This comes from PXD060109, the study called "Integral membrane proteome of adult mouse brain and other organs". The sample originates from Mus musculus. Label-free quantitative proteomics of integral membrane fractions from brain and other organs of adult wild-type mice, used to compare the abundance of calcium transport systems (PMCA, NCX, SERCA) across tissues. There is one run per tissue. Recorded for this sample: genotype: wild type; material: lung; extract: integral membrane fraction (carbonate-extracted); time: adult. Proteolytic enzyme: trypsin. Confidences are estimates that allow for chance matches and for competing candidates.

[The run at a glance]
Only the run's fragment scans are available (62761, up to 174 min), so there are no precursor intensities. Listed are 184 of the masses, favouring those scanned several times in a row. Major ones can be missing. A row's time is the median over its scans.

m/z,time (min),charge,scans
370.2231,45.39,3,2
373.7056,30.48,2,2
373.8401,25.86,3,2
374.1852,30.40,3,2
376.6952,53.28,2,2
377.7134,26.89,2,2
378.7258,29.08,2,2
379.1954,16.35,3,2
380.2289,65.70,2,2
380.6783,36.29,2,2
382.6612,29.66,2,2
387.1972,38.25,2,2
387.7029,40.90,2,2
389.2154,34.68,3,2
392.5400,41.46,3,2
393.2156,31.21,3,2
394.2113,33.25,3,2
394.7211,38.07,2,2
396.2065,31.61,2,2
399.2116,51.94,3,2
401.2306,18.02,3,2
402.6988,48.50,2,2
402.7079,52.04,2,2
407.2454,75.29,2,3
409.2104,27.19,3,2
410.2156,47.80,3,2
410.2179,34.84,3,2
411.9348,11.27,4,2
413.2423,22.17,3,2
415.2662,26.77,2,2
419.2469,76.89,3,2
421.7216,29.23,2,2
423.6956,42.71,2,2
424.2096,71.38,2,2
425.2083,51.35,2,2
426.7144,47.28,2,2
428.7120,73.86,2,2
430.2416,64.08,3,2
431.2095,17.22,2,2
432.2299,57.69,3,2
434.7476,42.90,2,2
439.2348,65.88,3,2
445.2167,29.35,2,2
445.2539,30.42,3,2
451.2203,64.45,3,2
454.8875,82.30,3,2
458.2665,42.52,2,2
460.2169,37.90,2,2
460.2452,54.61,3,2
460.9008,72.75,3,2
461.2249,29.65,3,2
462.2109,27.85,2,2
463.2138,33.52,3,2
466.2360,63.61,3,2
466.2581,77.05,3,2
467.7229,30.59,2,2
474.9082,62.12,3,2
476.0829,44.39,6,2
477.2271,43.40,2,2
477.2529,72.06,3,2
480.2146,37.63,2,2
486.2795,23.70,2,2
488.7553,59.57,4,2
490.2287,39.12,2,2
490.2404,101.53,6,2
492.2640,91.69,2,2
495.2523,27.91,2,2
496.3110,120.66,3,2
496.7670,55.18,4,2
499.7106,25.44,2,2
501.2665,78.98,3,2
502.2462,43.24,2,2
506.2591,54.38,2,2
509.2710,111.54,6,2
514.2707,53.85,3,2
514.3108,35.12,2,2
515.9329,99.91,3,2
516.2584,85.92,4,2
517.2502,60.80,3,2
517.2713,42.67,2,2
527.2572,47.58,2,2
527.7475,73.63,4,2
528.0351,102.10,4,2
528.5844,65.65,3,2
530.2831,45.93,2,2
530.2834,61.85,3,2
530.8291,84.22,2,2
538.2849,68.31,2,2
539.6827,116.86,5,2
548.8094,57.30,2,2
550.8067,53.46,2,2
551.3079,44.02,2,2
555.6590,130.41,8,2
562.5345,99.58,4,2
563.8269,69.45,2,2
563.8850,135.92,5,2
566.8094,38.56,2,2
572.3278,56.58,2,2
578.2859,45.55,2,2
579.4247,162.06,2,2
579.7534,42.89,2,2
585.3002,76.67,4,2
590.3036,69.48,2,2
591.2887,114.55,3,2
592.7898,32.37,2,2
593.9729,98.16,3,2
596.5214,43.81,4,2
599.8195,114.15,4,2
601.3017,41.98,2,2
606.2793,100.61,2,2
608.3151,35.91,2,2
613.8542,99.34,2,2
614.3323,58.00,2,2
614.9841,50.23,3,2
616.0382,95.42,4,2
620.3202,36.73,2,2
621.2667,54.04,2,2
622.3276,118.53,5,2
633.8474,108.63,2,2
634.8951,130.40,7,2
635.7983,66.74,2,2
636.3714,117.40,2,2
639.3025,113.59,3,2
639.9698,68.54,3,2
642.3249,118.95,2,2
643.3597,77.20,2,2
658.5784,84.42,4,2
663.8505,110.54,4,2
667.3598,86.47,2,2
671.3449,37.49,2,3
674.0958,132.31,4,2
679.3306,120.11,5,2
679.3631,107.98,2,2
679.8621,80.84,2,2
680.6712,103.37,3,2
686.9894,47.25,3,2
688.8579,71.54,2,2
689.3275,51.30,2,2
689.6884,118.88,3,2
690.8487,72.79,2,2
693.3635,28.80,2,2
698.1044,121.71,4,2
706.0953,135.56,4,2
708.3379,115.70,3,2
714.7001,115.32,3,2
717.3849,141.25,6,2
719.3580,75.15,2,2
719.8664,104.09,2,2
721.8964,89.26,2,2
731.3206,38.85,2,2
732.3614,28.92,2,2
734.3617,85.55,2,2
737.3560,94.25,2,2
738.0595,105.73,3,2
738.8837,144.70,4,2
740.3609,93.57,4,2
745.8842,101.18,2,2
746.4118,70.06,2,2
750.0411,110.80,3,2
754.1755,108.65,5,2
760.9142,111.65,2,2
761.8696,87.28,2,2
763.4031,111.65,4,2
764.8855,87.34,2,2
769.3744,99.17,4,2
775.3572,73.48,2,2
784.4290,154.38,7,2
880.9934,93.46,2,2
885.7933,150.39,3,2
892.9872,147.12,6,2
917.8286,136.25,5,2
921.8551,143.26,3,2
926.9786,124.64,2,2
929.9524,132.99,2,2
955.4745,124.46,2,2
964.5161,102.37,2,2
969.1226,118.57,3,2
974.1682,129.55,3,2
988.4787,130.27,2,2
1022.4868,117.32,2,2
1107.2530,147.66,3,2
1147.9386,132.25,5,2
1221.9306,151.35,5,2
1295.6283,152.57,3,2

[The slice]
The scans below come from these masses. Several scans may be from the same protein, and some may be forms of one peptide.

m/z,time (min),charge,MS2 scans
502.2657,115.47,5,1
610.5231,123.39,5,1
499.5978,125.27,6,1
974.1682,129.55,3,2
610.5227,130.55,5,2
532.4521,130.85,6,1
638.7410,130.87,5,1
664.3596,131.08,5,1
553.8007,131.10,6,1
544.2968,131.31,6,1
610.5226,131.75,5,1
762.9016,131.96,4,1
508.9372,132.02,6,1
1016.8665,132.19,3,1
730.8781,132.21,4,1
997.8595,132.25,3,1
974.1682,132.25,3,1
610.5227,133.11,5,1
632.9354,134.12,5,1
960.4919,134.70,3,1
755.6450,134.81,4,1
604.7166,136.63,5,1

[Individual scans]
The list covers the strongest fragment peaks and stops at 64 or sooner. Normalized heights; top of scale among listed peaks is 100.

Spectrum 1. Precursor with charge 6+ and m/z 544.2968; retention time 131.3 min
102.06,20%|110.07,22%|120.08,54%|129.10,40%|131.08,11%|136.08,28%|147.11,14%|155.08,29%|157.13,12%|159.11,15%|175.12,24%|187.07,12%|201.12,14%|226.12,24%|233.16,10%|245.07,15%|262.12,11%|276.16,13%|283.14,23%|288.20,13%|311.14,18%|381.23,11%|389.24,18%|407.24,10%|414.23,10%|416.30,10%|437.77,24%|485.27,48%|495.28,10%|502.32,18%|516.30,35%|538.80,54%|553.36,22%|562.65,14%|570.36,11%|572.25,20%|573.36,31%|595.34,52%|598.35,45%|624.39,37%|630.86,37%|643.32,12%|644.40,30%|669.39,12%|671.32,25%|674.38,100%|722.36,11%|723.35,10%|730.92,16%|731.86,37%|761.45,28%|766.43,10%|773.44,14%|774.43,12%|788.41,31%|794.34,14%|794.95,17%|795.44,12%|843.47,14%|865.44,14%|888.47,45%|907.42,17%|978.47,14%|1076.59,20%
Assignments:
y1 175.12
y2 288.20
y3 416.30
y4 553.36
y5 624.39
y6 761.45
y6++ 381.23
y7++ 437.77
y8++ 495.28
y9 1076.59
y9++ 538.80
y10++ 595.34
y11++ 630.86
y12++ 674.38
y13++ 730.92
y14++ 766.43
y15++ 794.95
y16++ 843.47
y16+++ 562.65
y26+++ 888.47
b4 414.23
b5 485.27
b6 598.35
b7 669.39
b15++ 731.86
b16++ 788.41
b18++ 865.44
b15-NH3++ 723.35
a6 570.36
PG internal 155.08
AD internal 187.07
LS internal 201.12
PGA internal 226.12
imm H 110.07
Candidates, best first:
* KVADALANAAGHLDDLPGALSALSDLHAHKLR: 99%
Protein: a variant or close relative of Hemoglobin subunit alpha (Hba, P01942)

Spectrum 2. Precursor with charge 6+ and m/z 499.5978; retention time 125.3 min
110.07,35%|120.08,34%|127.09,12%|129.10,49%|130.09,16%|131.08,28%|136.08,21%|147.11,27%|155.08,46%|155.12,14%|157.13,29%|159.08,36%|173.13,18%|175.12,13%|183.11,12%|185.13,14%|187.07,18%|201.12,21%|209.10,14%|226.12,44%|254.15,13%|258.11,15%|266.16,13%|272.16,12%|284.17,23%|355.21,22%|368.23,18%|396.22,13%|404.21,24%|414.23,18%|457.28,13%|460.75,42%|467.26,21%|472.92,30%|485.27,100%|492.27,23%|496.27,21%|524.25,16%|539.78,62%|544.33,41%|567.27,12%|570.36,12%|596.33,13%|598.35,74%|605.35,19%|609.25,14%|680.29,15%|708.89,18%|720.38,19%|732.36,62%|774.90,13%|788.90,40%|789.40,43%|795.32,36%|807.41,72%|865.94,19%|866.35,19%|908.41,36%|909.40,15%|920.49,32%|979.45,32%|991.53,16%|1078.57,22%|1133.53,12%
Relative to scan 1, the neutral mass is about 268.19 Da lighter. Shared peaks include scan 1's b4, b5 and b6.
Assignments:
y1 147.11
y2 284.17
y3 355.21
y4 492.27
y5 605.35
y6 720.38
y7 807.41
y7++ 404.21
y8 920.49
y8++ 460.75
y9 991.53
y9++ 496.27
y10 1078.57
y10++ 539.78
y11++ 596.33
y14++ 708.89
y14+++ 472.92
b4 414.23
b5 485.27
b6 598.35
b15++ 732.36
b16++ 788.90
b18++ 865.94
y1-H2O 129.10
y1-NH3 130.09
y2-H2O 266.16
y7-H2O 789.40
b4-H2O 396.22
b5-H2O 467.26
a5 457.28
a6 570.36
PG-CO internal 127.09
SA-CO internal 131.08
PG internal 155.08
AL-CO internal 157.13
SA internal 159.08
LS-CO internal 173.13
LS-H2O internal 183.11
AL internal 185.13
AD internal 187.07
LS internal 201.12
HA internal 209.10
PGA internal 226.12
ALS-H2O internal 254.15
ADA internal 258.11
ALS internal 272.16
imm H 110.07
Candidates, best first:
* KVADALAN(deam)AAGHLDDLPGALSALSDLHAHK: 85%
Protein: a variant or close relative of Hemoglobin subunit alpha (Hba, P01942)

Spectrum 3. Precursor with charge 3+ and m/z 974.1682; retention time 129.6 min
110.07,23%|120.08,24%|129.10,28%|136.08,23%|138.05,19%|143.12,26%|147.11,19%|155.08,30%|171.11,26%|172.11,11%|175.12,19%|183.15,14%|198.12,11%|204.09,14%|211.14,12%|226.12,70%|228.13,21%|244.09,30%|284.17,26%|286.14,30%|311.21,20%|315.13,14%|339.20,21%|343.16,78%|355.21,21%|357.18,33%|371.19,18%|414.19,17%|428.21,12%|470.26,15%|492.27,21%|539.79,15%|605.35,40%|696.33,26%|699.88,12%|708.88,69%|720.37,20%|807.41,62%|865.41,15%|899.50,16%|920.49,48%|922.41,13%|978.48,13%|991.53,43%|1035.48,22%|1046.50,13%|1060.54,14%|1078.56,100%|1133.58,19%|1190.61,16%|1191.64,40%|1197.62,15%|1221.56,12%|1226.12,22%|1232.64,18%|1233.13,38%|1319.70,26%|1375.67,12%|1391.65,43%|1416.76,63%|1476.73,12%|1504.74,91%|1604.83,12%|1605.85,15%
Assignments:
y1 147.11
y2 284.17
y3 355.21
y4 492.27
y5 605.35
y7 807.41
y8 920.49
y9 991.53
y10 1078.56
y10++ 539.79
y11 1191.64
y13 1319.70
y14 1416.76
y14++ 708.88
y22++ 1133.58
y23++ 1190.61
y24++ 1226.12
b2 171.11
b3 286.14
b4 357.18
b5 470.26
b14 1391.65
b14++ 696.33
b15 1504.74
y1-H2O 129.10
y10-H2O 1060.54
y14-H2O++ 699.88
a2 143.12
PG internal 155.08
LP-CO internal 183.15
LP internal 211.14
PGA internal 226.12
LPGA internal 339.20
ADAL internal 371.19
imm H 110.07
Candidates, best first:
* VADALANAAGH(cam)LDDLPGALSALSDLHAHK: 50%
* VADALANAAGHLD(cam)DLPGALSALSDLHAHK: 10%
* VADALANAAGHLDD(cam)LPGALSALSDLHAHK: 10%
Positional isomers that this scan does not fully resolve.
Protein: a variant or close relative of Hemoglobin subunit alpha (Hba, P01942), if the peptide is right

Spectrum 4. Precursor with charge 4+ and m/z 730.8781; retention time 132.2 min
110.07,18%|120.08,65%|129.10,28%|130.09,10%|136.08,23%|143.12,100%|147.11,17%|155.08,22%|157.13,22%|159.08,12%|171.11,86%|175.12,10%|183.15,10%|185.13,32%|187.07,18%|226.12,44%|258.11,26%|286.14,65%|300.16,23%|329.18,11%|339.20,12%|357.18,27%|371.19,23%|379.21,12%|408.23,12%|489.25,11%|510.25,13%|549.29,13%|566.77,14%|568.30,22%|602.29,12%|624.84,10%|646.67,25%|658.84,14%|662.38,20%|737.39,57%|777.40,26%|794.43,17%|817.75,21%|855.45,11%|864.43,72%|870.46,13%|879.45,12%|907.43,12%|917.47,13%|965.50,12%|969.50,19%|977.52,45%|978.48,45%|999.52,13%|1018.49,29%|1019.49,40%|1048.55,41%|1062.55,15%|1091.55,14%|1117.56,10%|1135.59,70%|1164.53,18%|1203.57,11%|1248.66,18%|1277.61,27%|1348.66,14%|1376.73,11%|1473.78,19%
Assignments:
y1 147.11
y4 549.29
y5 662.38
y6 777.40
y7 864.43
y8 977.52
y9 1048.55
y10 1135.59
y10++ 568.30
y11 1248.66
y11++ 624.84
y13 1376.73
y14 1473.78
y14++ 737.39
y18++ 965.50
y20++ 1062.55
y24+++ 817.75
y25+++ 855.45
y27+++ 917.47
b2 171.11
b3 286.14
b4 357.18
y1-H2O 129.10
y1-NH3 130.09
y10-H2O 1117.56
a2 143.12
a4 329.18
PG internal 155.08
AL-CO internal 157.13
SA internal 159.08
AL internal 185.13
AD internal 187.07
PGA internal 226.12
ADA internal 258.11
DAL internal 300.16
LPGA internal 339.20
ADAL internal 371.19
AGHL internal 379.21
imm H 110.07
Candidates, best first:
* VADALANAAGHLDDLPGALSALSDLHAH(cam)K: 40%
* VADALANAAGHLDDLPGALSALSDLH(cam)AHK: 35%
Positional isomers that this scan does not fully resolve.
Protein: a variant or close relative of Hemoglobin subunit alpha (Hba, P01942), if the peptide is right

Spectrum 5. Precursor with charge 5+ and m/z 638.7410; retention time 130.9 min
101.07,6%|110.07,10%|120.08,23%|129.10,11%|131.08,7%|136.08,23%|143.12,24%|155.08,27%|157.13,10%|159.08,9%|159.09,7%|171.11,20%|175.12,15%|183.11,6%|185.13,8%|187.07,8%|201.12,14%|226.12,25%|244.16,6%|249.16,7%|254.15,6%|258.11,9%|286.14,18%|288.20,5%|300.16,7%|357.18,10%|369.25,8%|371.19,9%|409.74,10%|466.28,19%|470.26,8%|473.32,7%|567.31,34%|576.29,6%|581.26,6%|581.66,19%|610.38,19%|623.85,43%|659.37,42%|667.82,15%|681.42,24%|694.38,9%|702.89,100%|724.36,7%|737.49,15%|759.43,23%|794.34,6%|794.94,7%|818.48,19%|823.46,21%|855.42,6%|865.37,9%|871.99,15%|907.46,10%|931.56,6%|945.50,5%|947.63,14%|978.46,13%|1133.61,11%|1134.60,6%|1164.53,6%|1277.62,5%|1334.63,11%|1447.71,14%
Relative to scan 1, the neutral mass is about 71.07 Da lighter. Shared peaks include scan 1's y1 and y2. Shifted by that mass, divided by the ion's charge: that scan's y15++ to 759.43 (y13++ here).
Assignments:
y1 175.12
y2 288.20
y3 473.32
y4 610.38
y5 681.42
y6 818.48
y6++ 409.74
y7 931.56
y7++ 466.28
y9 1133.61
y9++ 567.31
y10++ 623.85
y11++ 659.37
y12++ 702.89
y13++ 759.43
y14++ 794.94
y15++ 823.46
y16++ 871.99
y16+++ 581.66
b2 171.11
b3 286.14
b4 357.18
b5 470.26
b14 1334.63
b14++ 667.82
b15 1447.71
b15++ 724.36
a2 143.12
SA-CO internal 131.08
PG internal 155.08
AL-CO internal 157.13
SA internal 159.08
LS-H2O internal 183.11
AL internal 185.13
AD internal 187.07
LS internal 201.12
PGA internal 226.12
ADA internal 258.11
DAL internal 300.16
ADAL internal 371.19
imm H 110.07
Candidates, best first:
* VADALANAAGHLDDLPGALSALSDLHAHK(cam)LR: 75%
* VADALANAAGHLDDLPGALSALSDLHAH(cam)KLR: 15%
Positional isomers that this scan does not fully resolve.
Protein: a variant or close relative of Hemoglobin subunit alpha (Hba, P01942)

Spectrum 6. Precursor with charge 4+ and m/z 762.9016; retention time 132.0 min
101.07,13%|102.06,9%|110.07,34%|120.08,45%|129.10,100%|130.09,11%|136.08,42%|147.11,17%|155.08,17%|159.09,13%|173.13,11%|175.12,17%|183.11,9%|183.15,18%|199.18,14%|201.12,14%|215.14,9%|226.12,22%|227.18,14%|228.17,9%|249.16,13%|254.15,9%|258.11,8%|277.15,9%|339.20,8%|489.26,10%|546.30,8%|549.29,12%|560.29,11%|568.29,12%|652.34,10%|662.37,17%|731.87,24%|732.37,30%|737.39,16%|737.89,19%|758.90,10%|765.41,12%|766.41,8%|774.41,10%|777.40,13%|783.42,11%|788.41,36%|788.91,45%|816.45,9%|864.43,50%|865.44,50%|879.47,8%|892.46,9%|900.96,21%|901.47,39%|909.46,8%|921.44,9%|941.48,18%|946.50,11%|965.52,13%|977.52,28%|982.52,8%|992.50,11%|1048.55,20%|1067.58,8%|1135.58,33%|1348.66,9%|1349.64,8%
Assignments:
y1 147.11
y4 549.29
y5 662.37
y6 777.40
y7 864.43
y8 977.52
y8++ 489.26
y9 1048.55
y10 1135.58
y10++ 568.29
y14++ 737.39
b2 228.17
b11 982.52
b12++ 560.29
b15++ 731.87
b16++ 788.41
b18++ 865.44
b19++ 900.96
y1-H2O 129.10
y1-NH3 130.09
b8-H2O 765.41
b8-NH3 766.41
b19-NH3++ 892.46
b21-NH3++ 992.50
PG internal 155.08
LS-CO internal 173.13
LS-H2O internal 183.11
LS internal 201.12
PGA internal 226.12
ADA internal 258.11
LPGA internal 339.20
imm H 110.07
b15++ M+1 732.37
y14++ M+1 737.89
b16++ M+1 788.91
b19++ M+1 901.47
Candidates, best first:
* KVADALANAAGHLDDLPGALSALSDLHAH(cam)K: 40%
* KVADALANAAGHLDDLPGALSALSDLH(cam)AHK: 35%
Positional isomers that this scan does not fully resolve.
Protein: a variant or close relative of Hemoglobin subunit alpha (Hba, P01942), if the peptide is right

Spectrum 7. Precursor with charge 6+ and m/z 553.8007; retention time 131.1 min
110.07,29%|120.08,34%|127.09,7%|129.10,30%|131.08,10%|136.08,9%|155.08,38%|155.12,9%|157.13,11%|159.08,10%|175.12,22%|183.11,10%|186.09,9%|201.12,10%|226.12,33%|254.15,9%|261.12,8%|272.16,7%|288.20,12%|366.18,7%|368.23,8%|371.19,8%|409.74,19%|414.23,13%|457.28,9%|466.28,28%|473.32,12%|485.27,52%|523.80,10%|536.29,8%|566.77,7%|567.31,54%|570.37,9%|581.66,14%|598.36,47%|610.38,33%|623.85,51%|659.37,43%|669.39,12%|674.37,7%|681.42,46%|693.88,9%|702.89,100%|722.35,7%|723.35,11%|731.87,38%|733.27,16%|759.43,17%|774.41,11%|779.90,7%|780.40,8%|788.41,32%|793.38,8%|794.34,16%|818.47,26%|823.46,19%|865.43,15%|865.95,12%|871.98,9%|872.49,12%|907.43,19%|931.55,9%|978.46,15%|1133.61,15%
Against scan 1, this peptide measures about 57.02 Da heavier. Recurring here: scan 1's b4, b5, b6, b7, b15++, b16++, y1 and y2. Moved by the same mass, divided by the ion's charge: scan 1's y3 to 473.32, y4 to 610.38, y5 to 681.42, y6 to 818.47, y6++ to 409.74.
Assignments:
y1 175.12
y2 288.20
y3 473.32
y4 610.38
y5 681.42
y6 818.47
y6++ 409.74
y7 931.55
y7++ 466.28
y8++ 523.80
y9 1133.61
y9++ 567.31
y10++ 623.85
y11++ 659.37
y12++ 702.89
y13++ 759.43
y15++ 823.46
y16++ 871.98
y16+++ 581.66
b4 414.23
b5 485.27
b6 598.36
b7 669.39
b15++ 731.87
b16++ 788.41
y12-H2O++ 693.88
b15-NH3++ 723.35
b16-NH3++ 779.90
a5 457.28
PG-CO internal 127.09
SA-CO internal 131.08
PG internal 155.08
SA internal 159.08
LS-H2O internal 183.11
AN internal 186.09
LS internal 201.12
PGA internal 226.12
ALS-H2O internal 254.15
ALS internal 272.16
HLD internal 366.18
ADAL internal 371.19
imm H 110.07
b16-NH3++ M+1 780.40
y16++ M+1 872.49
Candidates, best first:
* KVADALANAAGHLDDLPGALSALSDLHAHK(cam)LR: 75%
* KVADALANAAGHLDDLPGALSALSDLHAH(cam)KLR: 15%
Positional isomers that this scan does not fully resolve.
Protein: a variant or close relative of Hemoglobin subunit alpha (Hba, P01942)

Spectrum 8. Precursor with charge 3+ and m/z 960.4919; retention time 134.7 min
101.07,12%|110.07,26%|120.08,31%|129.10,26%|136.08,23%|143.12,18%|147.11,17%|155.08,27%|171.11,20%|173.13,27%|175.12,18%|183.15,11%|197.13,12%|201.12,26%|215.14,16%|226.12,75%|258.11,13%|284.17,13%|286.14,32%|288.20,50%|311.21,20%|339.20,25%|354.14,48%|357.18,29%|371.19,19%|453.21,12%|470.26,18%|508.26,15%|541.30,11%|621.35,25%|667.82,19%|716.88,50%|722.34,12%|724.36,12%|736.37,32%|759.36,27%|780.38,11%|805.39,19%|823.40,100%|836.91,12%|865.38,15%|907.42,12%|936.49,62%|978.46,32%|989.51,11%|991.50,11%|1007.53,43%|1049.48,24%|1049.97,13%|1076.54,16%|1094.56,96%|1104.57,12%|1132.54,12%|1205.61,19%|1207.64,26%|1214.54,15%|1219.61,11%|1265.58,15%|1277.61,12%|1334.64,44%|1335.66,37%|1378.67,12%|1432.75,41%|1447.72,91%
Assignments:
y1 147.11
y2 284.17
y4 508.26
y5 621.35
y6 736.37
y7 823.40
y8 936.49
y9 1007.53
y10 1094.56
y11 1207.64
y14 1432.75
y14++ 716.88
y24++ 1205.61
b2 171.11
b3 286.14
b4 357.18
b5 470.26
b6 541.30
b11 991.50
b12 1104.57
b13 1219.61
b14 1334.64
b14++ 667.82
b15 1447.72
b15++ 724.36
b18++ 836.91
y1-H2O 129.10
y7-H2O 805.39
y9-H2O 989.51
y10-H2O 1076.54
b9-NH3 780.38
a2 143.12
PG internal 155.08
LS-CO internal 173.13
LS internal 201.12
PGA internal 226.12
ADA internal 258.11
LPGA internal 339.20
ADAL internal 371.19
DLH(ox)A internal 453.21
imm H 110.07
Candidates, best first:
* VADALANAAGHLDDLPGALSALSDLH(ox)AHK: 65%
* VADALANAAGHLDDLPGALSALSDLHAH(ox)K: 5%
Positional isomers that this scan does not fully resolve.
Protein: a variant or close relative of Hemoglobin subunit alpha (Hba, P01942), if the peptide is right

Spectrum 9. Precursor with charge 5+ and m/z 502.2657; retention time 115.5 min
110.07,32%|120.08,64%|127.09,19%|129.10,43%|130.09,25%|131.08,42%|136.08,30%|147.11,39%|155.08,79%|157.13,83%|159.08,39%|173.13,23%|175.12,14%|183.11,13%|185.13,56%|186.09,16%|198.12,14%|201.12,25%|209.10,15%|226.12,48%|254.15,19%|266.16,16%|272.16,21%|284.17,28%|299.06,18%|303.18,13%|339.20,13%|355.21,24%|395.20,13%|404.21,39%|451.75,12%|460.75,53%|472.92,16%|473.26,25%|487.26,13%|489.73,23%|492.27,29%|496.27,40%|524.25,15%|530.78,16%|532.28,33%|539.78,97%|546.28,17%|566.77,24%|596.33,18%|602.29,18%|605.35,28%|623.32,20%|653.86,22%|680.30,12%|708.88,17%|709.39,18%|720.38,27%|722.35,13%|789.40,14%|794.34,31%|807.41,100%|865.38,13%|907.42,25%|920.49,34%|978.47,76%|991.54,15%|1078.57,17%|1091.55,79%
Compared with scan 2, the neutral mass is about 485.25 Da lighter. Recurring here: scan 2's y8++, y9, y9++, y10, y10++, y11++, y14++ and y14+++. Moved by the same mass, divided by the ion's charge: that scan's b15++ to 489.73 (b10++ here), b16++ to 546.28 (b11++ here), b18++ to 623.32 (b13++ here).
Assignments:
y1 147.11
y2 284.17
y3 355.21
y4 492.27
y5 605.35
y5++ 303.18
y6 720.38
y7 807.41
y7++ 404.21
y8 920.49
y8++ 460.75
y9 991.54
y9++ 496.27
y10 1078.57
y10++ 539.78
y11++ 596.33
y14++ 708.88
y14+++ 472.92
b2 185.13
b10 978.47
b10++ 489.73
b11 1091.55
b11++ 546.28
b13++ 623.32
y1-H2O 129.10
y1-NH3 130.09
y2-H2O 266.16
y7-H2O 789.40
y7-H2O++ 395.20
y8-H2O++ 451.75
y9-H2O++ 487.26
y10-H2O++ 530.78
a2 157.13
PG-CO internal 127.09
SA-CO internal 131.08
PG internal 155.08
SA internal 159.08
LS-CO internal 173.13
LS-H2O internal 183.11
AN internal 186.09
LS internal 201.12
HA internal 209.10
PGA internal 226.12
ALS-H2O internal 254.15
ALS internal 272.16
LPGA internal 339.20
imm H 110.07
y14+++ M+1 473.26
y14++ M+1 709.39
Candidates, best first:
* LANAAGHLDDLPGALSALSDLHAHK: 99%
Protein: a variant or close relative of Hemoglobin subunit alpha (Hba, P01942)

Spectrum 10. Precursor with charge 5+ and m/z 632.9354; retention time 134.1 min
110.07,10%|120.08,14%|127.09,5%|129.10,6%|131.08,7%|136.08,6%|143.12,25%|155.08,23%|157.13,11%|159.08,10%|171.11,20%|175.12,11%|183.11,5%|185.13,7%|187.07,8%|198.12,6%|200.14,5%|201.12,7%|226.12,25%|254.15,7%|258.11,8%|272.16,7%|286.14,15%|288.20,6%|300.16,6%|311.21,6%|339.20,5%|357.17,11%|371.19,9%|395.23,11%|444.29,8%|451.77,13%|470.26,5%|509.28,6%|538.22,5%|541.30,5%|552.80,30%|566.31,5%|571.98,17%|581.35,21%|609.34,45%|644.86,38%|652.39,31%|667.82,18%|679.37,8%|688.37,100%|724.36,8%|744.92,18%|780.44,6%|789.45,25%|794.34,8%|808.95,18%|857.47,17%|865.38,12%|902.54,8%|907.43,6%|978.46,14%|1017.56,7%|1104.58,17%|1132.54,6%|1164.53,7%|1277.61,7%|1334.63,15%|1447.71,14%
Assignments:
y1 175.12
y2 288.20
y3 444.29
y4 581.35
y5 652.39
y6 789.45
y6++ 395.23
y7 902.54
y7++ 451.77
y8 1017.56
y8++ 509.28
y10++ 609.34
y11++ 644.86
y12++ 688.37
y13++ 744.92
y14++ 780.44
y15++ 808.95
y16++ 857.47
y16+++ 571.98
b2 171.11
b3 286.14
b4 357.17
b5 470.26
b6 541.30
b12 1104.58
b12++ 552.80
b14 1334.63
b14++ 667.82
b15 1447.71
b15++ 724.36
y12-H2O++ 679.37
a2 143.12
PG-CO internal 127.09
SA-CO internal 131.08
PG internal 155.08
AL-CO internal 157.13
SA internal 159.08
LS-H2O internal 183.11
AL internal 185.13
AD internal 187.07
LS internal 201.12
PGA internal 226.12
ALS-H2O internal 254.15
ADA internal 258.11
ALS internal 272.16
DAL internal 300.16
LPGA internal 339.20
ADAL internal 371.19
imm H 110.07
Candidates, best first:
* VADALANAAGHLDDLPGALSALSDLHAHK(fo)LR: 90%
Protein: a variant or close relative of Hemoglobin subunit alpha (Hba, P01942)

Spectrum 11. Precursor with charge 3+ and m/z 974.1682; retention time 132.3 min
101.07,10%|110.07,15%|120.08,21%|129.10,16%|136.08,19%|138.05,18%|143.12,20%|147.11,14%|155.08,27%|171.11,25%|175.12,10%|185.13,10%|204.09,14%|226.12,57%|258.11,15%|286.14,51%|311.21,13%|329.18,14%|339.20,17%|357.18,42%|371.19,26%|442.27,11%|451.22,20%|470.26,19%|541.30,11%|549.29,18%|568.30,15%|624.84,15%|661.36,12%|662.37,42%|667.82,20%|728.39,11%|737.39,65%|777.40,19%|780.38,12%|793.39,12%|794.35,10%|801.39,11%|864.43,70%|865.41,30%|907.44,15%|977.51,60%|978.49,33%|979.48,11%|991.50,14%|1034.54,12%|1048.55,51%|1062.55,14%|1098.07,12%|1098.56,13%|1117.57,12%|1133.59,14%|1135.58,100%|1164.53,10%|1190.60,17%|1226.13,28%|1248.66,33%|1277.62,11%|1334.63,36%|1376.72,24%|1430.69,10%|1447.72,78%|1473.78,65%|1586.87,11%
Assignments:
y1 147.11
y4 549.29
y5 662.37
y6 777.40
y7 864.43
y8 977.51
y9 1048.55
y10 1135.58
y10++ 568.30
y11 1248.66
y11++ 624.84
y13 1376.72
y14 1473.78
y14++ 737.39
y15 1586.87
y20++ 1062.55
y21++ 1098.07
y22++ 1133.59
y23++ 1190.60
y24++ 1226.13
b2 171.11
b3 286.14
b4 357.18
b5 470.26
b6 541.30
b11 991.50
b14 1334.63
b14++ 667.82
b15 1447.72
b17++ 801.39
y1-H2O 129.10
y10-H2O 1117.57
y14-H2O++ 728.39
b15-NH3 1430.69
a2 143.12
a4 329.18
a5 442.27
PG internal 155.08
AL internal 185.13
PGA internal 226.12
ADA internal 258.11
LPGA internal 339.20
ADAL internal 371.19
imm H 110.07
Candidates, best first:
* VADALANAAGHLDDLPGALSALSDLH(cam)AHK: 40%
* VADALANAAGHLDDLPGALSALSDLHAH(cam)K: 35%
Positional isomers that this scan does not fully resolve.
Protein: a variant or close relative of Hemoglobin subunit alpha (Hba, P01942), if the peptide is right

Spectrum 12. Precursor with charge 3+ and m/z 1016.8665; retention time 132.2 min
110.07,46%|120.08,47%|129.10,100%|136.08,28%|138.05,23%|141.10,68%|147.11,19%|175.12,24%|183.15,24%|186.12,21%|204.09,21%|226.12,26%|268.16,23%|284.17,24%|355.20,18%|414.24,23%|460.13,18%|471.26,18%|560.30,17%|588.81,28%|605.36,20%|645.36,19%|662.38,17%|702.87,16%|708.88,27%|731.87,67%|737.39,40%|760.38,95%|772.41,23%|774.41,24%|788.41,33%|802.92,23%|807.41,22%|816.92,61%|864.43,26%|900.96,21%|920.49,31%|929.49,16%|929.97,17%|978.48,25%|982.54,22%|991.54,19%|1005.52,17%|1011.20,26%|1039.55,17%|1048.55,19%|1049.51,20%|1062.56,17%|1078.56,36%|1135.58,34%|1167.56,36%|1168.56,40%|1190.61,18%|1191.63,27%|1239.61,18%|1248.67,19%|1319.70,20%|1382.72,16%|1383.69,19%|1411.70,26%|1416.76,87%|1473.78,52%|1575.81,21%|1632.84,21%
Assignments: -
Candidates, best first: none found

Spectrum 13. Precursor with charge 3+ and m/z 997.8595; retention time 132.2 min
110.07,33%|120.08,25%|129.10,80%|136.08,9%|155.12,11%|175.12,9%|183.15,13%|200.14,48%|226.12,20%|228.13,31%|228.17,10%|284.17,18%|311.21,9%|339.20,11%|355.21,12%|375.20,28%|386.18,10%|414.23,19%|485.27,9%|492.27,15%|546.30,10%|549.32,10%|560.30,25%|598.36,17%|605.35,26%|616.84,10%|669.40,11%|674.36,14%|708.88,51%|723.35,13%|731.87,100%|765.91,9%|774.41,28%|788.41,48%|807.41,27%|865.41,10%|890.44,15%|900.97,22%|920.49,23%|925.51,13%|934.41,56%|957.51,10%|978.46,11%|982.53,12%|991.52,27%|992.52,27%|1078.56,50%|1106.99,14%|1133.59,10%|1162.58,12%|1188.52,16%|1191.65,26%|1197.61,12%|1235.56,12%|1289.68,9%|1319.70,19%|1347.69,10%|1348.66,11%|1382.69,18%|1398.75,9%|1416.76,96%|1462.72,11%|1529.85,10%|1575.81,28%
Compared with scan 2, this peptide measures about 0.99 Da lighter. Recurring here: scan 2's y3, y4, y5, y7, y8, y9, y10 and y14++. Shifted by that mass, divided by the ion's charge: that scan's b15++ to 731.87, b16++ to 788.41.
Assignments:
y2 284.17
y3 355.21
y4 492.27
y5 605.35
y7 807.41
y8 920.49
y9 991.52
y10 1078.56
y11 1191.65
y13 1319.70
y14 1416.76
y14++ 708.88
y15 1529.85
y24++ 1197.61
y26++ 1289.68
y28++ 1382.69
b2 228.17
b4 414.23
b5 485.27
b6 598.36
b7 669.40
b10 925.51
b11 982.53
b12++ 560.30
b13++ 616.84
b14 1347.69
b14++ 674.36
b15 1462.72
b15++ 731.87
b16 1575.81
b16++ 788.41
b19++ 900.97
b20++ 957.51
y1-H2O 129.10
y14-H2O 1398.75
b15-NH3++ 723.35
b21-NH3++ 992.52
PGA internal 226.12
LPGA internal 339.20
imm H 110.07
Candidates, best first:
* KVADALANAAGHLDDLPGALSALSDLHAHK: 99%
Protein: a variant or close relative of Hemoglobin subunit alpha (Hba, P01942)

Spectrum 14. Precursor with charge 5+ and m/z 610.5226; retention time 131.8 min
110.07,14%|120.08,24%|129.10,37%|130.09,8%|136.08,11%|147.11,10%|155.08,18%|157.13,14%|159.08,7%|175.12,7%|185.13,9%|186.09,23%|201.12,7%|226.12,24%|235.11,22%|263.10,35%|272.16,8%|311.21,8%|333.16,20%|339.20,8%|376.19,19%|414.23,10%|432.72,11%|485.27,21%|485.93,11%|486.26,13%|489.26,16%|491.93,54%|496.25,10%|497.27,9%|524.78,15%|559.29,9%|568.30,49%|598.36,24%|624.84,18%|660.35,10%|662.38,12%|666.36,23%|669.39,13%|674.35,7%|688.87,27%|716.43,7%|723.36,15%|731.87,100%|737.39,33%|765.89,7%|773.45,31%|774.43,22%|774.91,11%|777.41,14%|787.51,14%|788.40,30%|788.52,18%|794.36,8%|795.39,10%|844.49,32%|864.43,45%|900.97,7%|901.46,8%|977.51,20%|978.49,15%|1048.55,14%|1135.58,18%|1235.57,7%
Assignments:
y1 147.11
y5 662.38
y6 777.41
y7 864.43
y7++ 432.72
y8 977.51
y8++ 489.26
y9 1048.55
y9++ 524.78
y10 1135.58
y10++ 568.30
y11++ 624.84
y12++ 660.35
y13++ 688.87
y14++ 737.39
y14+++ 491.93
b4 414.23
b5 485.27
b6 598.36
b7 669.39
b14++ 674.35
b15++ 731.87
b16++ 788.40
b19++ 900.97
y1-H2O 129.10
y1-NH3 130.09
y10-H2O++ 559.29
b15-NH3++ 723.36
PG internal 155.08
AL-CO internal 157.13
SA internal 159.08
AL internal 185.13
AN internal 186.09
LS internal 201.12
PGA internal 226.12
ALS internal 272.16
LPGA internal 339.20
PGALSA internal 497.27
imm H 110.07
Candidates, best first:
* KVADALANAAGHLDDLPGALSALSDLHAH(cam)K: 35%
* KVADALANAAGHLDDLPGALSALSDLH(cam)AHK: 35%
Positional isomers that this scan does not fully resolve.
Protein: a variant or close relative of Hemoglobin subunit alpha (Hba, P01942), if the peptide is right

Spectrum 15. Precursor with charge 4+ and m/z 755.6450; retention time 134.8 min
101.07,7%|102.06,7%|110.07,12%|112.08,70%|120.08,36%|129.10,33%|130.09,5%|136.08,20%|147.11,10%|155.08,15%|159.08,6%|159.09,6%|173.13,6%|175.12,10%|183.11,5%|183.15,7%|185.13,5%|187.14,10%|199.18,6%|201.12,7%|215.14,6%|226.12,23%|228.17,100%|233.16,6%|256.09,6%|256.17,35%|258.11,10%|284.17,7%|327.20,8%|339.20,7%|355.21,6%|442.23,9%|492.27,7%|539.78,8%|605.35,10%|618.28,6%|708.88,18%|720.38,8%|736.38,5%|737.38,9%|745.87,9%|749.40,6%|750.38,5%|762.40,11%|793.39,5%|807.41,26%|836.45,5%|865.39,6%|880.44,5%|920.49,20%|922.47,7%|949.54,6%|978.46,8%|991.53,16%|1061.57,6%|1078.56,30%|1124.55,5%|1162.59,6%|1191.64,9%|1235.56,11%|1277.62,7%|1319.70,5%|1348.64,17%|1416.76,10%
Against scan 13, this peptide measures about 27.99 Da heavier. Recurring here: scan 13's y7, y8, y9, y10, y11, y13, y14 and y14++. Moved by the same mass, divided by the ion's charge: scan 13's b2 to 256.17, b4 to 442.23, b15++ to 745.87.
Assignments:
y1 147.11
y2 284.17
y3 355.21
y4 492.27
y5 605.35
y6 720.38
y7 807.41
y8 920.49
y9 991.53
y10 1078.56
y10++ 539.78
y11 1191.64
y13 1319.70
y14 1416.76
y14++ 708.88
y17++ 880.44
b2 256.17
b3 327.20
b4 442.23
b15++ 745.87
y1-NH3 130.09
a1 129.10
a2 228.17
PG internal 155.08
SA internal 159.08
LS-CO internal 173.13
LS-H2O internal 183.11
AL internal 185.13
LS internal 201.12
PGA internal 226.12
ADA internal 258.11
LPGA internal 339.20
imm H 110.07
Candidates, best first:
* K(fo)VADALANAAGHLDDLPGALSALSDLHAHK: 85%
Protein: a variant or close relative of Hemoglobin subunit alpha (Hba, P01942)

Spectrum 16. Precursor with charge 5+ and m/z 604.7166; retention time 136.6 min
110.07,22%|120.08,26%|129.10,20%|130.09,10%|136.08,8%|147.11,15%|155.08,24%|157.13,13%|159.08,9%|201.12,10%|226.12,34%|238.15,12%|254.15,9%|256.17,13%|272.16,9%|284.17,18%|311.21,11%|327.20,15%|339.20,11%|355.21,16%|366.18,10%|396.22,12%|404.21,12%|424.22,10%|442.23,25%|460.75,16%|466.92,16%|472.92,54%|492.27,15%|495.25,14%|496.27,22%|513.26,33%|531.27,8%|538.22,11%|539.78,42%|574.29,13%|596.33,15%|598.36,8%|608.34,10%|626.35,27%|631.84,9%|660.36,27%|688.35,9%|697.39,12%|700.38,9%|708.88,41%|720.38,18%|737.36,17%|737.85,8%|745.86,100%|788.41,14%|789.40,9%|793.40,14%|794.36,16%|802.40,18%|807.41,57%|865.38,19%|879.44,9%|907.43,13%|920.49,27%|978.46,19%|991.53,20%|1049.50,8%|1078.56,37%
The same neutral mass as scan 15, in a different charge state, but 2 min later. A modification may sit on another residue here, which would move the fragments between the two sites. Recurring here: that scan's y4, y6, y7, y8, y9, y10, y10++ and y14++.
Assignments:
y1 147.11
y2 284.17
y3 355.21
y4 492.27
y6 720.38
y7 807.41
y7++ 404.21
y8 920.49
y8++ 460.75
y9 991.53
y9++ 496.27
y10 1078.56
y10++ 539.78
y11++ 596.33
y12++ 631.84
y13++ 660.36
y14++ 708.88
y14+++ 472.92
b2 256.17
b3 327.20
b4 442.23
b5 513.26
b6 626.35
b7 697.39
b12++ 574.29
b14++ 688.35
b15++ 745.86
b16++ 802.40
b18++ 879.44
y1-NH3 130.09
y7-H2O 789.40
y10-NH3++ 531.27
b2-H2O 238.15
b4-H2O 424.22
b5-H2O 495.25
b6-H2O 608.34
b16-H2O++ 793.40
a1 129.10
a6 598.36
PG internal 155.08
SA internal 159.08
LS internal 201.12
PGA internal 226.12
ALS-H2O internal 254.15
ALS internal 272.16
LPGA internal 339.20
HLD internal 366.18
imm H 110.07
Candidates, best first:
* (fo)-KVADALANAAGHLDDLPGALSALSDLHAHK: 85%
Protein: a variant or close relative of Hemoglobin subunit alpha (Hba, P01942)

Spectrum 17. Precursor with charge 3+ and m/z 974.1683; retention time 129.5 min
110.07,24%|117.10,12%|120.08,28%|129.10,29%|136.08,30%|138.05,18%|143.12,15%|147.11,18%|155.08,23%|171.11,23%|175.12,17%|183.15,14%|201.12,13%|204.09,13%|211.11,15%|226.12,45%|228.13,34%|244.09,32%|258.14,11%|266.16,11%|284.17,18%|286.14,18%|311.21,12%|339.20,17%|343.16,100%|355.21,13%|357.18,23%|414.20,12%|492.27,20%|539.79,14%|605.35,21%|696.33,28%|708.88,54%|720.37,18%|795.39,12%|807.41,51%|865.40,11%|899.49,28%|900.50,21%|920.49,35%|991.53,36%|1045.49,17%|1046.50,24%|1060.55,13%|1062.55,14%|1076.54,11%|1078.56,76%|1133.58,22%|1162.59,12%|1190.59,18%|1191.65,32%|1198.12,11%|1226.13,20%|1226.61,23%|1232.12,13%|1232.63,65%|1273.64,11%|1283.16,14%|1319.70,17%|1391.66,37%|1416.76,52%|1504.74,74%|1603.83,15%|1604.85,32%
Compared with scan 13, this peptide measures about 71.07 Da lighter. Recurring here: scan 13's y7, y8, y9, y10, y11, y13, y14 and y14++. Moved by the same mass, divided by the ion's charge: scan 13's b15 to 1391.66 (b14 here), b15++ to 696.33 (b14++ here), b16 to 1504.74 (b15 here).
Assignments:
y1 147.11
y2 284.17
y3 355.21
y4 492.27
y5 605.35
y6 720.37
y7 807.41
y8 920.49
y9 991.53
y10 1078.56
y10++ 539.79
y11 1191.65
y13 1319.70
y14 1416.76
y14++ 708.88
y20++ 1062.55
y22++ 1133.58
y23++ 1190.59
y24++ 1226.13
b2 171.11
b3 286.14
b4 357.18
b14 1391.66
b14++ 696.33
b15 1504.74
y1-H2O 129.10
y2-H2O 266.16
y10-H2O 1060.55
y25-H2O++ 1273.64
a2 143.12
a3 258.14
PG internal 155.08
LS internal 201.12
PGA internal 226.12
LPGA internal 339.20
imm H 110.07
Candidates, best first:
* VADALANAAGH(cam)LDDLPGALSALSDLHAHK: 50%
* VADALANAAGHLD(cam)DLPGALSALSDLHAHK: 10%
* VADALANAAGHLDD(cam)LPGALSALSDLHAHK: 10%
Positional isomers that this scan does not fully resolve.
Protein: a variant or close relative of Hemoglobin subunit alpha (Hba, P01942), if the peptide is right

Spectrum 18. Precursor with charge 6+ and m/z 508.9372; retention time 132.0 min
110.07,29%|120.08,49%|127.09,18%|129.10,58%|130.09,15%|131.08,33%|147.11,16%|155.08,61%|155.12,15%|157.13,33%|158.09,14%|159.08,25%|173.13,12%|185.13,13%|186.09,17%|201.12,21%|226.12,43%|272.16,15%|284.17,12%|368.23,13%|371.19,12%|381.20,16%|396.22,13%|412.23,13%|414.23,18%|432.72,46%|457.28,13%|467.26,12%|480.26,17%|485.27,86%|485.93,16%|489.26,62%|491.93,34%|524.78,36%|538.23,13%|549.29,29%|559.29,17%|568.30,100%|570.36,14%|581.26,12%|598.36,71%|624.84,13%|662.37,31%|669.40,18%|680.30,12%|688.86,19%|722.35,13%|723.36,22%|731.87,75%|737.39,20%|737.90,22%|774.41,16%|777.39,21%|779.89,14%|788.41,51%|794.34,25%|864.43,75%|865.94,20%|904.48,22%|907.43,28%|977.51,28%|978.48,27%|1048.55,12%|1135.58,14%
Assignments:
y1 147.11
y2 284.17
y4 549.29
y5 662.37
y6 777.39
y7 864.43
y7++ 432.72
y8 977.51
y8++ 489.26
y9 1048.55
y9++ 524.78
y10 1135.58
y10++ 568.30
y11++ 624.84
y13++ 688.86
y14++ 737.39
y14+++ 491.93
b4 414.23
b5 485.27
b6 598.36
b7 669.40
b15++ 731.87
b16++ 788.41
y1-H2O 129.10
y1-NH3 130.09
y8-H2O++ 480.26
y10-H2O++ 559.29
b4-H2O 396.22
b5-H2O 467.26
b15-NH3++ 723.36
b16-NH3++ 779.89
a5 457.28
a6 570.36
PG-CO internal 127.09
SA-CO internal 131.08
PG internal 155.08
AL-CO internal 157.13
AN-CO internal 158.09
SA internal 159.08
LS-CO internal 173.13
AL internal 185.13
AN internal 186.09
LS internal 201.12
PGA internal 226.12
ALS internal 272.16
ADAL internal 371.19
imm H 110.07
y14++ M+1 737.90
Candidates, best first:
* KVADALANAAGHLDDLPGALSALSDLH(cam)AHK: 45%
* KVADALANAAGHLDDLPGALSALSDLHAH(cam)K: 20%
Positional isomers that this scan does not fully resolve.
Protein: a variant or close relative of Hemoglobin subunit alpha (Hba, P01942), if the peptide is right

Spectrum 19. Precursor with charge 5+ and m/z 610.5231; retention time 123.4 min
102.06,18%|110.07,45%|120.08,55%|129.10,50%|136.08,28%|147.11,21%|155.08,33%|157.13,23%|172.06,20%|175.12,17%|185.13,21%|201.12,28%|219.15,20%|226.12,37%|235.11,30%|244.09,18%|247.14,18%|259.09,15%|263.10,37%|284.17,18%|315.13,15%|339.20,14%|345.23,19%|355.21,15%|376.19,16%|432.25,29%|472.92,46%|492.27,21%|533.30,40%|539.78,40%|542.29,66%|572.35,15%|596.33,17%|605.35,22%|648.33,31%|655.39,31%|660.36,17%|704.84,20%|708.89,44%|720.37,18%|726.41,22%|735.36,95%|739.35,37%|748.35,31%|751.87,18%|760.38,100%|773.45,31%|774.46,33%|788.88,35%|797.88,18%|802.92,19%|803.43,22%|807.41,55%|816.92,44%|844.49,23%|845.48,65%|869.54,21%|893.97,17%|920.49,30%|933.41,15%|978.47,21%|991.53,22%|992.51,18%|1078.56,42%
Assignments:
y1 147.11
y2 284.17
y3 355.21
y4 492.27
y5 605.35
y6 720.37
y7 807.41
y8 920.49
y9 991.53
y10 1078.56
y10++ 539.78
y11++ 596.33
y13++ 660.36
y14++ 708.89
y14+++ 472.92
b5 542.29
b7 726.41
b15++ 760.38
b16++ 816.92
b18++ 893.97
y1-H2O 129.10
b3-NH3 339.20
b15-NH3++ 751.87
PGA internal 226.12
imm H 110.07
Candidates, best first:
* (cam)-KVADALANAAGHLDDLPGALSALSDLHAHK: 30%
* KVAD(cam)ALANAAGHLDDLPGALSALSDLHAHK: 25%
* K(cam)VADALANAAGHLDDLPGALSALSDLHAHK: 15%
Positional isomers that this scan does not fully resolve.
Protein: a variant or close relative of Hemoglobin subunit alpha (Hba, P01942), if the peptide is right

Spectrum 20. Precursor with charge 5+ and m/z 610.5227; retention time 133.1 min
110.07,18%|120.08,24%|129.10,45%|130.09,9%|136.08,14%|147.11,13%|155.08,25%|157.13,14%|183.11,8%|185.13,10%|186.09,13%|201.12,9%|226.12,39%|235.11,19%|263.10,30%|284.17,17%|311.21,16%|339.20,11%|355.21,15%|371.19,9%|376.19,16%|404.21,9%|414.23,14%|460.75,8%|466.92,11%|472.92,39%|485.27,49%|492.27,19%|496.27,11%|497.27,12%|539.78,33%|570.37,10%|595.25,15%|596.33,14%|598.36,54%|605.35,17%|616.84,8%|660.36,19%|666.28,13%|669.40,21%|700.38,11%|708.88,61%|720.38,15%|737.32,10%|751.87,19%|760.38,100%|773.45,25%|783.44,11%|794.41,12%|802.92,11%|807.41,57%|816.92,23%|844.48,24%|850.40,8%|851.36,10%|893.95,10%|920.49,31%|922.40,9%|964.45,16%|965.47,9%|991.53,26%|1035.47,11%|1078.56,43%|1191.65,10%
Assignments:
y1 147.11
y2 284.17
y3 355.21
y4 492.27
y5 605.35
y6 720.38
y7 807.41
y7++ 404.21
y8 920.49
y8++ 460.75
y9 991.53
y9++ 496.27
y10 1078.56
y10++ 539.78
y11 1191.65
y13++ 660.36
y14++ 708.88
y14+++ 472.92
b4 414.23
b5 485.27
b6 598.36
b7 669.40
b8 783.44
b15++ 760.38
b16++ 816.92
b18++ 893.95
y1-H2O 129.10
y1-NH3 130.09
b15-NH3++ 751.87
PG internal 155.08
AL-CO internal 157.13
LS-H2O internal 183.11
AL internal 185.13
AN internal 186.09
LS internal 201.12
PGA internal 226.12
LPGA internal 339.20
ADAL internal 371.19
PGALSA internal 497.27
imm H 110.07
Candidates, best first:
* KVADALANAAGH(cam)LDDLPGALSALSDLHAHK: 25%
* KVADALANAAGHLD(cam)DLPGALSALSDLHAHK: 25%
* KVADALANAAGHLDD(cam)LPGALSALSDLHAHK: 25%
Positional isomers that this scan does not fully resolve.
Protein: a variant or close relative of Hemoglobin subunit alpha (Hba, P01942), if the peptide is right

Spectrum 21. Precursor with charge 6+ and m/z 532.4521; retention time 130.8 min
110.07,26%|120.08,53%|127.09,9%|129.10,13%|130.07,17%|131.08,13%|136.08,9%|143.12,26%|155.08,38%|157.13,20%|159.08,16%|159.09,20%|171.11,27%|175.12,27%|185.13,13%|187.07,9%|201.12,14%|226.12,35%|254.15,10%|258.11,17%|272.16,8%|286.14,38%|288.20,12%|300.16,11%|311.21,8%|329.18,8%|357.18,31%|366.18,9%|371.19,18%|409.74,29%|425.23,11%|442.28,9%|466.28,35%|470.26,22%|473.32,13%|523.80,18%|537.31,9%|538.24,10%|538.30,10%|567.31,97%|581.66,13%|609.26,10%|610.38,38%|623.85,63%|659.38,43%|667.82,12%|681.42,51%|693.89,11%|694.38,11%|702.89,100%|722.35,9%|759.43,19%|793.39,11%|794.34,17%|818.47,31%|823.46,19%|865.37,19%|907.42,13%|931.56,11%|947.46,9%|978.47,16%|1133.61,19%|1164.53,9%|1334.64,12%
Against scan 10, the neutral mass is about 29.03 Da heavier. Recurring here: scan 10's b2, b3, b4, b5, b14, b14++, y1 and y2. Moved by the same mass, divided by the ion's charge: that scan's y3 to 473.32, y4 to 610.38, y5 to 681.42, y6 to 818.47, y6++ to 409.74.
Assignments:
y1 175.12
y2 288.20
y3 473.32
y4 610.38
y5 681.42
y6 818.47
y6++ 409.74
y7 931.56
y7++ 466.28
y8++ 523.80
y9 1133.61
y9++ 567.31
y10++ 623.85
y11++ 659.38
y12++ 702.89
y13++ 759.43
y15++ 823.46
y16+++ 581.66
b2 171.11
b3 286.14
b4 357.18
b5 470.26
b14 1334.64
b14++ 667.82
y12-H2O++ 693.89
y12-NH3++ 694.38
a2 143.12
a4 329.18
PG-CO internal 127.09
SA-CO internal 131.08
PG internal 155.08
AL-CO internal 157.13
SA internal 159.08
AL internal 185.13
AD internal 187.07
LS internal 201.12
PGA internal 226.12
ALS-H2O internal 254.15
ADA internal 258.11
ALS internal 272.16
DAL internal 300.16
HLD internal 366.18
ADAL internal 371.19
imm H 110.07
Candidates, best first:
* VADALANAAGHLDDLPGALSALSDLHAHK(cam)LR: 65%
* VADALANAAGHLDDLPGALSALSDLHAH(cam)KLR: 10%
Positional isomers that this scan does not fully resolve.
Protein: a variant or close relative of Hemoglobin subunit alpha (Hba, P01942), if the peptide is right

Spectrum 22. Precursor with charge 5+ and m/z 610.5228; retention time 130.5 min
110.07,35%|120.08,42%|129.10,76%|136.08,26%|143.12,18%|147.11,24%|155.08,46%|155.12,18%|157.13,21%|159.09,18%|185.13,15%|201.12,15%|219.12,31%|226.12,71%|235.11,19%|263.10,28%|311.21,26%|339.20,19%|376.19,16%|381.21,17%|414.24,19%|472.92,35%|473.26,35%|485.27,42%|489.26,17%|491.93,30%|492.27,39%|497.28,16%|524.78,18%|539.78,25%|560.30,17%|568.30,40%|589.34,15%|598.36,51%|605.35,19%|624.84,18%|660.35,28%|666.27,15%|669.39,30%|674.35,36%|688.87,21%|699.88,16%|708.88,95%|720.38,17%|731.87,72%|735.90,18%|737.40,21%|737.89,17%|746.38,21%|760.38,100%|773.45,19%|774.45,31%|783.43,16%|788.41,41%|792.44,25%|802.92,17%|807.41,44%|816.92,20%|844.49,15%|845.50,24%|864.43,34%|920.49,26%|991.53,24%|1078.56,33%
Assignments: -
Candidates, best first: unknown

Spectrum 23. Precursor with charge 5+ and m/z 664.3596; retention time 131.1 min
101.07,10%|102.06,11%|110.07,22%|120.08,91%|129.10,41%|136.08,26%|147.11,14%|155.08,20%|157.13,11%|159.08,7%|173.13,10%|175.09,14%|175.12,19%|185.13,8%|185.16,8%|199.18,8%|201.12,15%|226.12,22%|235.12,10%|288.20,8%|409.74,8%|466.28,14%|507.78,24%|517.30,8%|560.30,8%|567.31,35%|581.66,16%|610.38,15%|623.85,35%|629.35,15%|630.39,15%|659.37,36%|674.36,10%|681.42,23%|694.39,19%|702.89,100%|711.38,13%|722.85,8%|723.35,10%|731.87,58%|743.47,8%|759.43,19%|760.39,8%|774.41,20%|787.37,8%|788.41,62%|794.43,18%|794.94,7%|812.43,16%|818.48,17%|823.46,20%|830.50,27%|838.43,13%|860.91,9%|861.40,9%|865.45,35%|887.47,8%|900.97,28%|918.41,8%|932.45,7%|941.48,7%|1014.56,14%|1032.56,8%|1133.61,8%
Assignments:
y1 175.12
y2 288.20
y4 610.38
y5 681.42
y6 818.48
y6++ 409.74
y7++ 466.28
y9 1133.61
y9++ 567.31
y10++ 623.85
y11++ 659.37
y12++ 702.89
y13++ 759.43
y14++ 794.94
y15++ 823.46
y16+++ 581.66
b12++ 560.30
b15++ 731.87
b16++ 788.41
b18++ 865.45
b19++ 900.97
b15-NH3++ 723.35
PG internal 155.08
AL-CO internal 157.13
SA internal 159.08
LS-CO internal 173.13
AL internal 185.13
LS internal 201.12
PGA internal 226.12
imm H 110.07
Candidates, best first:
* KVADALANAAGHLDDLPGALSALSDLHAH(cam)KLR: 45%
* KVADALANAAGHLDDLPGALSALSDLHAHK(cam)LR: 30%
Positional isomers that this scan does not fully resolve.
Protein: a variant or close relative of Hemoglobin subunit alpha (Hba, P01942), if the peptide is right

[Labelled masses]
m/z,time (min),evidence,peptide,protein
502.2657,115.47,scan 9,LANAAGHLDDLPGALSALSDLHAHK,a variant or close relative of Hba
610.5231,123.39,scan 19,(cam)-KVADALANAAGHLDDLPGALSALSDLHAHK (only a guess),"a variant or close relative of Hba, if the peptide is right"
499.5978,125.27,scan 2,KVADALAN(deam)AAGHLDDLPGALSALSDLHAHK,a variant or close relative of Hba
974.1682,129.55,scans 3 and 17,VADALANAAGH(cam)LDDLPGALSALSDLHAHK (uncertain),"a variant or close relative of Hba, if the peptide is right"
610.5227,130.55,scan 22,unknown,-
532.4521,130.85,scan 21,VADALANAAGHLDDLPGALSALSDLHAHK(cam)LR (uncertain),"a variant or close relative of Hba, if the peptide is right"
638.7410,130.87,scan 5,VADALANAAGHLDDLPGALSALSDLHAHK(cam)LR (site uncertain),a variant or close relative of Hba
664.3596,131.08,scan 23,KVADALANAAGHLDDLPGALSALSDLHAH(cam)KLR (only a guess),"a variant or close relative of Hba, if the peptide is right"
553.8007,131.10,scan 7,KVADALANAAGHLDDLPGALSALSDLHAHK(cam)LR (site uncertain),a variant or close relative of Hba
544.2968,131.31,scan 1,KVADALANAAGHLDDLPGALSALSDLHAHKLR,a variant or close relative of Hba
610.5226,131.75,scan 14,KVADALANAAGHLDDLPGALSALSDLHAH(cam)K (only a guess),"a variant or close relative of Hba, if the peptide is right"
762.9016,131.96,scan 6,KVADALANAAGHLDDLPGALSALSDLHAH(cam)K (only a guess),"a variant or close relative of Hba, if the peptide is right"
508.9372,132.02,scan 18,KVADALANAAGHLDDLPGALSALSDLH(cam)AHK (only a guess),"a variant or close relative of Hba, if the peptide is right"
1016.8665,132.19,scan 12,unknown,-
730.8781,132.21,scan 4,VADALANAAGHLDDLPGALSALSDLHAH(cam)K (only a guess),"a variant or close relative of Hba, if the peptide is right"
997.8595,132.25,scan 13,KVADALANAAGHLDDLPGALSALSDLHAHK,a variant or close relative of Hba
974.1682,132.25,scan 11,VADALANAAGHLDDLPGALSALSDLH(cam)AHK (only a guess),"a variant or close relative of Hba, if the peptide is right"
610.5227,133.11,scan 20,KVADALANAAGH(cam)LDDLPGALSALSDLHAHK (only a guess),"a variant or close relative of Hba, if the peptide is right"
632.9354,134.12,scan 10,VADALANAAGHLDDLPGALSALSDLHAHK(fo)LR,a variant or close relative of Hba
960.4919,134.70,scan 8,VADALANAAGHLDDLPGALSALSDLH(ox)AHK (uncertain),"a variant or close relative of Hba, if the peptide is right"
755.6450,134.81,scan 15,K(fo)VADALANAAGHLDDLPGALSALSDLHAHK,a variant or close relative of Hba
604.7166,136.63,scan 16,(fo)-KVADALANAAGHLDDLPGALSALSDLHAHK,a variant or close relative of Hba

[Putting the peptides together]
- Scans 1, 2, 5, 7, 9, 10, 13, 15 and 16: 4 peptides of Hemoglobin subunit alpha (Hba, P01942) or of its close relatives. Scans 3, 4, 6, 8, 11, 14, 17, 18, 19, 20, 21 and 23 may belong here too.